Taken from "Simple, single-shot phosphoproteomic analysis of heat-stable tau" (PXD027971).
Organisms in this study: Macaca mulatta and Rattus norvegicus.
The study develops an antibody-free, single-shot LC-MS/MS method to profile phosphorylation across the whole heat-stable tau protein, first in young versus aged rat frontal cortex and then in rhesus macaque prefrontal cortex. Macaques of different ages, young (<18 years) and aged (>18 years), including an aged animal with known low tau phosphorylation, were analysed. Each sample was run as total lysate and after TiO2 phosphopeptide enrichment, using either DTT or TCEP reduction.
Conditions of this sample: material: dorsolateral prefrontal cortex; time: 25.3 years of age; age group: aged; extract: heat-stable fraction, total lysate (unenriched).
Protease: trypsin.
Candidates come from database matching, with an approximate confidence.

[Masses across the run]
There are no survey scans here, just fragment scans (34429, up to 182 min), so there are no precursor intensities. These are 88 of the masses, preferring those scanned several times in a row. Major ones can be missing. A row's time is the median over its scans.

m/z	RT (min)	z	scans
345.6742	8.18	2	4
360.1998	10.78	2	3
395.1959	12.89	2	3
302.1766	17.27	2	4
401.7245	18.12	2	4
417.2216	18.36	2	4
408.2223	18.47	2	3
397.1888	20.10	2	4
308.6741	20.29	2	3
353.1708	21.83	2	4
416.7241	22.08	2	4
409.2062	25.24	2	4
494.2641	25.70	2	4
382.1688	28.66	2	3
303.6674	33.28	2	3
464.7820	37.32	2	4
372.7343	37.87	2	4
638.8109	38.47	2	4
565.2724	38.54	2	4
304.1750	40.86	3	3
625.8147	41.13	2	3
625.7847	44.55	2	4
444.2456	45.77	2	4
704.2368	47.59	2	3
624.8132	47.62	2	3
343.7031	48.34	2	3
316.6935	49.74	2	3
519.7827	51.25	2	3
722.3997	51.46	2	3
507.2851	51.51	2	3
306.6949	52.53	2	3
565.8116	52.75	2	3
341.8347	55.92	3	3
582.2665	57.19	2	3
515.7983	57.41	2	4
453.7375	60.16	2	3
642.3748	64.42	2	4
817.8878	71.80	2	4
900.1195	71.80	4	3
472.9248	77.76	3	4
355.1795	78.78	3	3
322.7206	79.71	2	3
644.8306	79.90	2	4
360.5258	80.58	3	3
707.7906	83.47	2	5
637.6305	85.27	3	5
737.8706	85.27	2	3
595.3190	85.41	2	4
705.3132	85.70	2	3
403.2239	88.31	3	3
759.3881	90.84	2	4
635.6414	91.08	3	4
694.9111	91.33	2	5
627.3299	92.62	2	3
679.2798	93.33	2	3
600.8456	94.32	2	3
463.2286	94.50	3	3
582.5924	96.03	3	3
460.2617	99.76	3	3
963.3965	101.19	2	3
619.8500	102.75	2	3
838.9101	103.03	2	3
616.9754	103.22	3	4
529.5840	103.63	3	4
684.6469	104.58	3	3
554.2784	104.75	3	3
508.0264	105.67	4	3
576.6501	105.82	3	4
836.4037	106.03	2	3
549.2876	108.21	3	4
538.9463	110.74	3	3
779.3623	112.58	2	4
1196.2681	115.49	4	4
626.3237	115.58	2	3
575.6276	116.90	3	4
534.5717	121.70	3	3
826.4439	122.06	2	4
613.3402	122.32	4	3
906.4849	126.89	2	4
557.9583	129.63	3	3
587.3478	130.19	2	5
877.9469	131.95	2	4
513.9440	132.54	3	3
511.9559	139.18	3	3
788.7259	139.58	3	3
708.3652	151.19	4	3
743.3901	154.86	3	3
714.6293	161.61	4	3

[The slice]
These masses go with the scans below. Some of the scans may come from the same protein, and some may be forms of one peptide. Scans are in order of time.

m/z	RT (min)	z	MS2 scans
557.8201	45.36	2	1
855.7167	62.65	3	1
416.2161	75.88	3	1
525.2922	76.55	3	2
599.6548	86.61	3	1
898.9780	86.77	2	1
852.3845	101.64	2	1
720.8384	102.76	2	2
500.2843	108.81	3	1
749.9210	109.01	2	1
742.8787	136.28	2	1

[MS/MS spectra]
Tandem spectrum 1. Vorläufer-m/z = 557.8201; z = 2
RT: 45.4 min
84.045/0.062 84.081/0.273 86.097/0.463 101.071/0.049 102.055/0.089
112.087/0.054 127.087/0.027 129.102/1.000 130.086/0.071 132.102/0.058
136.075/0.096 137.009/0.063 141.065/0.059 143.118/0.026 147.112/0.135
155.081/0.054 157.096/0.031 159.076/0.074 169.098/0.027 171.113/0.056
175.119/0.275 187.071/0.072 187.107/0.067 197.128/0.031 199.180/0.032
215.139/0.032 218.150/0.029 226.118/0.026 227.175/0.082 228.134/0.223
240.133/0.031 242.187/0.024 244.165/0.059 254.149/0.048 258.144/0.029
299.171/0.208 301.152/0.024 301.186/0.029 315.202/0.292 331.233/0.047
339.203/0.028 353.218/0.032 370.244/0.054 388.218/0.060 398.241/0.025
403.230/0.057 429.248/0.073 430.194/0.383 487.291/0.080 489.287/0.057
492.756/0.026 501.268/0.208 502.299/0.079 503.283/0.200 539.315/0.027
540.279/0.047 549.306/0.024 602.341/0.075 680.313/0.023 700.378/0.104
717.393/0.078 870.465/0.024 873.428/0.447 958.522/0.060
Fragment matches: y1 +R at 175.119; y4 +TGR at 489.287; y6 +VE at 717.393; b2 +IN at 228.134; b3 +A at 299.171; b4 +V at 398.241; y5-NH3++ at 301.152; y6-NH3 at 700.378; a4 at 370.244; p-NH3++ at 549.306; immonium E-H2O at 84.045; immonium L/I at 86.097; immonium E at 102.055; immonium R-NH3 at 112.087
Top hit: INAVVETGRR
Probability: 0.80
Source protein: Spectrin beta chain (SPTBN1, I0FIZ4), if the peptide is right

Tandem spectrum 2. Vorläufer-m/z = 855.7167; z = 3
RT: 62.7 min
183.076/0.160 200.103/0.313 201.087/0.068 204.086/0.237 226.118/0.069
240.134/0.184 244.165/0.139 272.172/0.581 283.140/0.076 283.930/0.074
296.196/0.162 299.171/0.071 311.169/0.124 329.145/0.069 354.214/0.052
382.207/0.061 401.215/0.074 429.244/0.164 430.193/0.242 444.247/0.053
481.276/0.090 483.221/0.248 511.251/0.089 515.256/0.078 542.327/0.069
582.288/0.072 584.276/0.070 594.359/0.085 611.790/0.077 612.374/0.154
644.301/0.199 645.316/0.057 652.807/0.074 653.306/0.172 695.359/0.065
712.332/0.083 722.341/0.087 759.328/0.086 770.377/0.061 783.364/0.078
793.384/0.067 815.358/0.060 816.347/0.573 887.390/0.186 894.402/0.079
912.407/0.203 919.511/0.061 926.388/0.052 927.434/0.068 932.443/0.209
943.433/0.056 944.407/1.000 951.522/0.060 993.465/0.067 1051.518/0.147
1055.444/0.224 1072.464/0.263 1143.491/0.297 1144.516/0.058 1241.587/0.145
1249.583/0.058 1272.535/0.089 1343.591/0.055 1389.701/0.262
Fragment matches: y2 +PR at 272.172; y3 +E at 401.215; y4 +N at 515.256; y5 +E at 644.301; y6 +N(+0.98) at 759.328; y7 +G at 816.347; y8 +A at 887.390; y9 +G at 944.407; y10 +Q at 1072.464; y11 +A at 1143.491; y12 +E at 1272.535; y13 +A at 1343.591; b2 +AQ at 200.103; b3 +E at 329.145; b4 +T at 430.193; b6 +PG at 584.276; b7 +Q at 712.332; b8 +A at 783.364; b9 +E at 912.407; y9-H2O at 926.388; y10-NH3 at 1055.444; b2-NH3 at 183.076; b9-H2O at 894.402; AE internal at 201.087; PAA internal at 240.134; PGQ internal at 283.140; PAAA internal at 311.169; PAAAA internal at 382.207; PGQAE internal at 483.221; PAAAAE internal at 511.251
Top hit: AQETPGQAEPAAAAEAQGAGN(+0.98)ENEPR
Probability: 0.99
Source protein: Na(+)/H(+) exchange regulatory cofactor NHE-RF1 (NHERF1, F6TPX1)

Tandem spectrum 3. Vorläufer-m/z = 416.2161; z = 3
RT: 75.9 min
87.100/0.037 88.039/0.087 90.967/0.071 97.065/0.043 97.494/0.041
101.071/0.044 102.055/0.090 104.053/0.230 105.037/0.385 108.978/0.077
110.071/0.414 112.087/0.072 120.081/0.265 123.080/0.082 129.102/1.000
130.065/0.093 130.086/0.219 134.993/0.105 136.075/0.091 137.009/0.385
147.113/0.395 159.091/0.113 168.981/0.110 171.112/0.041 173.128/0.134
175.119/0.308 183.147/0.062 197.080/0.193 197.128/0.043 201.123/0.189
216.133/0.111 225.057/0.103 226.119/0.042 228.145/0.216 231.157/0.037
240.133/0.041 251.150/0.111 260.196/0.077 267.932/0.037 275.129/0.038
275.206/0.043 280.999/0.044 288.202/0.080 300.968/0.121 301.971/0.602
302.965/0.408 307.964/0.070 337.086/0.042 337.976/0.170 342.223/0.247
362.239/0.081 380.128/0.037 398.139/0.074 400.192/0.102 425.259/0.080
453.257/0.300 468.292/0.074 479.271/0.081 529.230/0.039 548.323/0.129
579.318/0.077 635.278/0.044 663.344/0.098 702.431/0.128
Fragment matches: y1 +K at 147.113; y2 +K at 275.206; y3 +S at 362.239; y4 +W at 548.323; y5 +D at 663.344; b2 +RA at 228.145; b4 +PQ at 453.257; y1-H2O at 129.102; y1-NH3 at 130.086; a4 at 425.259; immonium D at 88.039; immonium Q at 101.071; immonium M at 104.053; immonium R-NH3 at 112.087; immonium W at 159.091
Top hit: RAPQMDWSKK
Probability: 0.99
Source protein: Na(+)/H(+) exchange regulatory cofactor NHE-RF1 (NHERF1, F6TPX1)

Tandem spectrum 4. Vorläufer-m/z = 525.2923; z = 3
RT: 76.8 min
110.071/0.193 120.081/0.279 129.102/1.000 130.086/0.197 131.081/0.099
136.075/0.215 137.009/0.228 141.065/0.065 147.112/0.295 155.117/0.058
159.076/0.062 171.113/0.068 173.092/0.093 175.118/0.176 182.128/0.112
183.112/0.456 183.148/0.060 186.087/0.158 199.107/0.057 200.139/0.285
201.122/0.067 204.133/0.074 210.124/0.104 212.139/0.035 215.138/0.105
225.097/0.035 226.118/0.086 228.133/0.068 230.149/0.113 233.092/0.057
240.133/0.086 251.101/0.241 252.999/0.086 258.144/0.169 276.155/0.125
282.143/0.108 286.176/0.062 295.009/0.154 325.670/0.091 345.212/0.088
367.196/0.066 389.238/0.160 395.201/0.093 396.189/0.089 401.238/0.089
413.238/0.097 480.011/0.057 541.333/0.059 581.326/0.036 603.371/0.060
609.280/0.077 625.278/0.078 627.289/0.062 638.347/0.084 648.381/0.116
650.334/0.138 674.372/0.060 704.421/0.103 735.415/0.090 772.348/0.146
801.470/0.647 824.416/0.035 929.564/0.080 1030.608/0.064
Fragment matches: y1 +K at 147.112; y2 +E at 276.155; y3 +I at 389.238; y5 +TI at 603.371; y6 +T at 704.421; y7 +P at 801.470; y7++ at 401.238; y8 +K at 929.564; y9 +T at 1030.608; y10++ +M at 581.326; y11++ +N at 638.347; b2 +QV at 228.133; y1-H2O at 129.102; y1-NH3 at 130.086; y2-H2O at 258.144; b2-H2O at 210.124; b3-NH3 at 282.143; b4-H2O at 395.201; b4-NH3 at 396.189; b6-H2O at 627.289; a2 at 200.139; PTTI internal at 413.238
Top hit: QVANMTKPTTIIEK
Probability: 0.99
Source protein: Fatty acid binding protein 3 (FABP3, G7MI71)

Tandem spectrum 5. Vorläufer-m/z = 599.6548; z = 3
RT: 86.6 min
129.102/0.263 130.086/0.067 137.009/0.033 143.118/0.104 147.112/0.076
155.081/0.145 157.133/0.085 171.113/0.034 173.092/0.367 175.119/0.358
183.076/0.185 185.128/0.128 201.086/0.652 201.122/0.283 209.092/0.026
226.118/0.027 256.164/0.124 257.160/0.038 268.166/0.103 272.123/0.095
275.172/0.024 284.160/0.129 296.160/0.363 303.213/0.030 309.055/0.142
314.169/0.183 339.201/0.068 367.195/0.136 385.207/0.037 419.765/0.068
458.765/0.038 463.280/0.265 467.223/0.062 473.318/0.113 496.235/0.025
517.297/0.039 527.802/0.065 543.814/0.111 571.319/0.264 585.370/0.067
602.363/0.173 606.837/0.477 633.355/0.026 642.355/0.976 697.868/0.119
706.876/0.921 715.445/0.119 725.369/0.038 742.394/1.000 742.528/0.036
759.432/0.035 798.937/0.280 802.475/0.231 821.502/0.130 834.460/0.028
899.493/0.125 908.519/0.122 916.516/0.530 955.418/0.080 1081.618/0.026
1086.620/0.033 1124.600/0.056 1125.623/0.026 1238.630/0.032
Fragment matches: y1 +R at 175.119; y5 at 585.370; y7++ +PR at 419.765; y8++ +S at 463.280; y9++ +E at 527.802; y10++ +S at 571.319; y11++ +A at 606.837; y12++ +A at 642.355; y13++ +E at 706.876; y14++ +A at 742.394; y15++ +L at 798.937; y16++ +A at 834.460; b2 +EA at 201.086; b3 +L at 314.169; b4 +A at 385.207; y2-NH3 at 257.160; y7-NH3 at 821.502; y10-NH3 at 1124.600; y12-H2O++ at 633.355; y13-H2O++ at 697.868; b2-H2O at 183.076; b3-H2O at 296.160; b4-H2O at 367.195; b5-H2O at 496.235; a2 at 173.092; AL-CO internal at 157.133; AL internal at 185.128; ALA internal at 256.164; AEA internal at 272.123
Top hit: EALAEAASESPRPTLVR
Probability: 0.99
Source protein: Na(+)/H(+) exchange regulatory cofactor NHE-RF1 (NHERF1, F6TPX1)

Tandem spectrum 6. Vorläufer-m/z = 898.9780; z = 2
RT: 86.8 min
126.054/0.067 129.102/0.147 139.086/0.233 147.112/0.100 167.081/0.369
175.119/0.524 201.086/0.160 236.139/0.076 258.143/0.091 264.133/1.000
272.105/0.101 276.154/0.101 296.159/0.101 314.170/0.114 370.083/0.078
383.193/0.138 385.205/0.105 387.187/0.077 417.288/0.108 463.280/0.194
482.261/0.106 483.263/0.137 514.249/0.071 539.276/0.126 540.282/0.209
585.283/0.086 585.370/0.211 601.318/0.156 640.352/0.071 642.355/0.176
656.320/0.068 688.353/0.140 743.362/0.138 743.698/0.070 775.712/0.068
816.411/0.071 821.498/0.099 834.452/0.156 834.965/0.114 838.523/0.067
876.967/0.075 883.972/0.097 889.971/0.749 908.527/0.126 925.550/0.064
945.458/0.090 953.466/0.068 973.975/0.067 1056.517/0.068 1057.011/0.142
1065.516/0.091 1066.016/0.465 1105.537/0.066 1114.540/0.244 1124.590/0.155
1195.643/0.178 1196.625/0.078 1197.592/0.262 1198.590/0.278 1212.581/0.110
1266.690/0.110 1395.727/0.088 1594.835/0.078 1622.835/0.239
The same neutral mass as scan 5, in a different charge state and at about the same time. Recurring here: scan 5's b2, b3, b4, y1, y5, y8++, y12++ and y16++.
Fragment matches: y1 +R at 175.119; y5 at 585.370; y7 +PR at 838.523; y8 +S at 925.550; y8++ at 463.280; y12++ at 642.355; y16++ at 834.452; b2 +EA at 201.086; b3 +L at 314.170; b4 +A at 385.205; b5 +E at 514.249; b6 +A at 585.283; b7 +A at 656.320; b12 at 1212.581; b16 at 1622.835; y7-NH3 at 821.498; y8-NH3 at 908.527; y11-NH3 at 1195.643; y13-NH3 at 1395.727; b3-H2O at 296.159; a16 at 1594.835; p-H2O++ at 889.971
Top hit: EALAEAASESPRPTLVR
Probability: 0.99
Source protein: Na(+)/H(+) exchange regulatory cofactor NHE-RF1 (NHERF1, F6TPX1)

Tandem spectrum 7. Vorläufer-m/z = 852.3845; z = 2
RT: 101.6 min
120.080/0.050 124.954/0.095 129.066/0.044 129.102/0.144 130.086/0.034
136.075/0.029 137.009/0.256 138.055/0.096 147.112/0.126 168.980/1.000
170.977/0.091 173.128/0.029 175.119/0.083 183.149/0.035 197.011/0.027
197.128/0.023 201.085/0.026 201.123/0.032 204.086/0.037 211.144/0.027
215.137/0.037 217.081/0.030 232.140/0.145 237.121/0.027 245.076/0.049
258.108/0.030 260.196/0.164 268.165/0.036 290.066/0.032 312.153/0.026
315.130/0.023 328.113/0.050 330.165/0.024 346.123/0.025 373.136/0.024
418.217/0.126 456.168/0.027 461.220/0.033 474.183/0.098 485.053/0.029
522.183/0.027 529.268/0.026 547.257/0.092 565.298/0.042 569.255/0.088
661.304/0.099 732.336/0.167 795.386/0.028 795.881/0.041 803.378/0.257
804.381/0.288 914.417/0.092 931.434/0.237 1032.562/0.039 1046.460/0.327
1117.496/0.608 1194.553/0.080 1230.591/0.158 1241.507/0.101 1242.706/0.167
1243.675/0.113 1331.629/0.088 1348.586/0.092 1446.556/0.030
Fragment matches: y1 +R at 175.119; y2 +G at 232.140; y3 +W at 418.217; y4 +E at 547.257; y5 +N at 661.304; y6 +A at 732.336; y7 +A at 803.378; y8 +Q at 931.434; y9 +D at 1046.460; y10 +A at 1117.496; y11 +L at 1230.591; y12 +T at 1331.629; b2 +GA at 129.066; b3 +E at 258.108; b4 +D at 373.136; b5 +T at 474.183; y8-NH3 at 914.417; b5-H2O at 456.168; b6-H2O at 569.255; TL-H2O internal at 197.128; AE internal at 201.085; TL internal at 215.137; DT internal at 217.081; ED internal at 245.076; DTL-H2O internal at 312.153; ADQ internal at 315.130; EDT-H2O internal at 328.113; DTL internal at 330.165; EDT internal at 346.123
Top hit: GAEDTLADQAANEWGR
Probability: 0.99
Source protein: Serum amyloid A protein (SAA2, F6V9P6)

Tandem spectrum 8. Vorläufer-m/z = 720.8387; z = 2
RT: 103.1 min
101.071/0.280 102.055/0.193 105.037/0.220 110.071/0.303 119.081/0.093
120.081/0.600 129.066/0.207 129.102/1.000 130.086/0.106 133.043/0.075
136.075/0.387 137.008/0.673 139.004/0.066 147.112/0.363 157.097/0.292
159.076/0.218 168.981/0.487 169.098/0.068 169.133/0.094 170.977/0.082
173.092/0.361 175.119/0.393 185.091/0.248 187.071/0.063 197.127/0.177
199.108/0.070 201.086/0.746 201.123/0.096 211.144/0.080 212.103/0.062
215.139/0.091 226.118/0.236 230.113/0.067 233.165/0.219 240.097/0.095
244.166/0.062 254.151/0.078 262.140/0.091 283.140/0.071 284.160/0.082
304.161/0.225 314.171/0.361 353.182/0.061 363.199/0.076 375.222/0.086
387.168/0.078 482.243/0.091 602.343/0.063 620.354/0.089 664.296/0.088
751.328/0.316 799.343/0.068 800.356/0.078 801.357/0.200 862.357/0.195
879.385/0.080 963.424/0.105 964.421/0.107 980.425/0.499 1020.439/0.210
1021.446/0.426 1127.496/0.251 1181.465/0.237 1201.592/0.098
Fragment matches: y1 +K at 147.112; y2 +D at 262.140; y3 +L at 375.222; y6 +CAD at 664.296; y7 +S at 751.328; y8 +Q at 879.385; y9 +T at 980.425; y10 +F at 1127.496; b2 +AE at 201.086; b3 +L at 314.171; y1-H2O at 129.102; y1-NH3 at 130.086; y8-NH3 at 862.357; a2 at 173.092; immonium Q at 101.071; immonium E at 102.055; immonium F at 120.081
Top hit: AELFTQSCADLDK
Probability: 0.99
Source protein: Spectrin beta chain (SPTBN1, I0FIZ4)

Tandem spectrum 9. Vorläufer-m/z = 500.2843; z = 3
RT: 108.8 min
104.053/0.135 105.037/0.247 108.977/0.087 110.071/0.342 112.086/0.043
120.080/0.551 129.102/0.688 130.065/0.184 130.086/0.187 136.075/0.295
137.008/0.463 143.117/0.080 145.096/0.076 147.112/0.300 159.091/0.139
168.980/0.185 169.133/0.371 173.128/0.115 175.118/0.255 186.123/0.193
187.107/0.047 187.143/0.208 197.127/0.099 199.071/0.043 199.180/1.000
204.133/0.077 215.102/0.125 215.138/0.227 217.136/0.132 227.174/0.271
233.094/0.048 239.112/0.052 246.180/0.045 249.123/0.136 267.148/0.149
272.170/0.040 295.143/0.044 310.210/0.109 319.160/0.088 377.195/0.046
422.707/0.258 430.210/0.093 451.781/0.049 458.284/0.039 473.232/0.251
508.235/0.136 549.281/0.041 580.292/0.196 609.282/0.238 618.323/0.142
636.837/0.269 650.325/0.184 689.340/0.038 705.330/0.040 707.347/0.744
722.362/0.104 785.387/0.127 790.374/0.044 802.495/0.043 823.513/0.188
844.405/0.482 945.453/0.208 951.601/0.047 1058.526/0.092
Fragment matches: y1 +R at 175.118; y5 at 549.281; y6 +T at 650.325; y7 +G at 707.347; y8 +H at 844.405; y8++ at 422.707; y9 +T at 945.453; y9++ at 473.232; y11++ +TL at 580.292; y12++ +L at 636.837; b2 +LI at 227.174; y7-H2O at 689.340; a2 at 199.180; immonium H at 110.071; immonium R-NH3 at 112.086
Top hit: LILTLTHGTAVCTR
Probability: 0.99
Source protein: Fatty acid binding protein 3 (FABP3, G7MI71)

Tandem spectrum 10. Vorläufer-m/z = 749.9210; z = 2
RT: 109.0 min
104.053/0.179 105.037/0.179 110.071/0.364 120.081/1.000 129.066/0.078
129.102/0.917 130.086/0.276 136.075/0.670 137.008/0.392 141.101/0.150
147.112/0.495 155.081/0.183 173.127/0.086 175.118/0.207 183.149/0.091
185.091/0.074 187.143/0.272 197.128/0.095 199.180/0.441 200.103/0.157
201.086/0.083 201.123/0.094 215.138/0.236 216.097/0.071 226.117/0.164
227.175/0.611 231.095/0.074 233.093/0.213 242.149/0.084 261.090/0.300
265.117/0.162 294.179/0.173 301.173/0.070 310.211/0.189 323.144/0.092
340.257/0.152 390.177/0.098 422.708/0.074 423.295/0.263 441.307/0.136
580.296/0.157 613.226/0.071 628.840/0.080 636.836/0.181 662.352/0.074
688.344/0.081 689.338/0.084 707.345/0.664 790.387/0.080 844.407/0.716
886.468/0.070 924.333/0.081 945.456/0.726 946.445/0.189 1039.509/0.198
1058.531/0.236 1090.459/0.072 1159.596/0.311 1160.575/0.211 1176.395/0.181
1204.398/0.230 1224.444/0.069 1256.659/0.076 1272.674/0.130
The same neutral mass as scan 9, at another charge and at about the same time. Shared peaks include scan 9's b2, y1, y7, y8, y8++, y9, y11++ and y12++.
Fragment matches: y1 +R at 175.118; y7 at 707.345; y8 +H at 844.407; y8++ at 422.708; y9 +T at 945.456; y10 +L at 1058.531; y11 +T at 1159.596; y11++ at 580.296; y12 +L at 1272.674; y12++ at 636.836; b2 +LI at 227.175; b3 +L at 340.257; b4 +T at 441.307; y7-H2O at 689.338; b4-H2O at 423.295; a2 at 199.180; immonium H at 110.071
Top hit: LILTLTHGTAVCTR
Probability: 0.99
Source protein: Fatty acid binding protein 3 (FABP3, G7MI71)

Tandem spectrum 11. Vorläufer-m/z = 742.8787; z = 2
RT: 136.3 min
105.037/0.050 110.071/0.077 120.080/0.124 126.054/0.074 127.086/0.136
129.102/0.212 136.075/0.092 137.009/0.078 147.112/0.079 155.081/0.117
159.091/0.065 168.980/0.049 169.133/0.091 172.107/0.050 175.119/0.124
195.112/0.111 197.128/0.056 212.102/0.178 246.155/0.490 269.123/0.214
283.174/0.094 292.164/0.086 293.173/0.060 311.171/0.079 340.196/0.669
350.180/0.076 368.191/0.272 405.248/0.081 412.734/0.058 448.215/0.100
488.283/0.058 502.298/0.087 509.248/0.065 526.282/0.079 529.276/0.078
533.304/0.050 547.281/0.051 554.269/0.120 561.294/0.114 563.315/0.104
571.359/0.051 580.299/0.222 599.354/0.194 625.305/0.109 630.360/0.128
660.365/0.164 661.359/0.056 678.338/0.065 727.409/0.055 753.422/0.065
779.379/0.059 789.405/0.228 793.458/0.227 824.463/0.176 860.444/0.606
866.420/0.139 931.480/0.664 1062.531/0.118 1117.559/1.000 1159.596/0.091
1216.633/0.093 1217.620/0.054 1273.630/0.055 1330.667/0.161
Fragment matches: y1 +R at 175.119; y2 +A at 246.155; y4 +SD at 448.215; y5 +I at 561.294; y6 +V at 660.365; y7 +E at 789.405; y8 +A at 860.444; y9 +A at 931.480; y10 +W at 1117.559; y11 +V at 1216.633; y13 +GG at 1330.667; b2 +GP at 155.081; b3 +G at 212.102; b4 +G at 269.123; b5 +V at 368.191; b6 +W at 554.269; b7 +A at 625.305; b5-H2O at 350.180; b8-H2O at 678.338; a2 at 127.086; a5 at 340.196; PGGV internal at 311.171; immonium W at 159.091
Top hit: GPGGVWAAEVISDAR
Probability: 0.99
Source protein: Serum amyloid A protein (SAA2, F6V9P6)
Another precursor seems to contribute: PVPPPPPPPLPPPPPPLGAPPPPPPSAPPVSTDTSSLR, charge 5, m/z 743.21; its peaks: b2 at 197.128; b5 at 488.283; y5 at 563.315; y8 at 866.420; y10 at 1062.531; y11 at 1159.596

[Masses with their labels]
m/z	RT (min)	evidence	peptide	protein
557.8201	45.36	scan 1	INAVVETGRR (uncertain)	SPTBN1, if the peptide is right
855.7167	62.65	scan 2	AQETPGQAEPAAAAEAQGAGN(+0.98)ENEPR	NHERF1
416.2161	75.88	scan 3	RAPQMDWSKK	NHERF1
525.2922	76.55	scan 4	QVANMTKPTTIIEK	FABP3
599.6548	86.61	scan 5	EALAEAASESPRPTLVR	NHERF1
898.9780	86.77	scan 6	EALAEAASESPRPTLVR	NHERF1
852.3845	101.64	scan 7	GAEDTLADQAANEWGR	SAA2
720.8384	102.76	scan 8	AELFTQSCADLDK	SPTBN1
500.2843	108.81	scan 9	LILTLTHGTAVCTR	FABP3
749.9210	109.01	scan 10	LILTLTHGTAVCTR	FABP3
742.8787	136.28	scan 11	GPGGVWAAEVISDAR	SAA2

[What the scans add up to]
- Scans 2, 3, 5 and 6: 3 peptides of Na(+)/H(+) exchange regulatory cofactor NHE-RF1 (NHERF1, F6TPX1). These scans cover residues 113-138, 300-316 and 371-380 of its 387 residues.
- Scans 4, 9 and 10: 2 peptides of Fatty acid binding protein 3 (FABP3, G7MI71). These scans cover residues 32-45 and 114-127 of its 133 residues.
- Scans 7 and 11: 2 peptides of Serum amyloid A protein (SAA2, F6V9P6). These scans cover residues 66-80 and 90-105 of its 122 residues.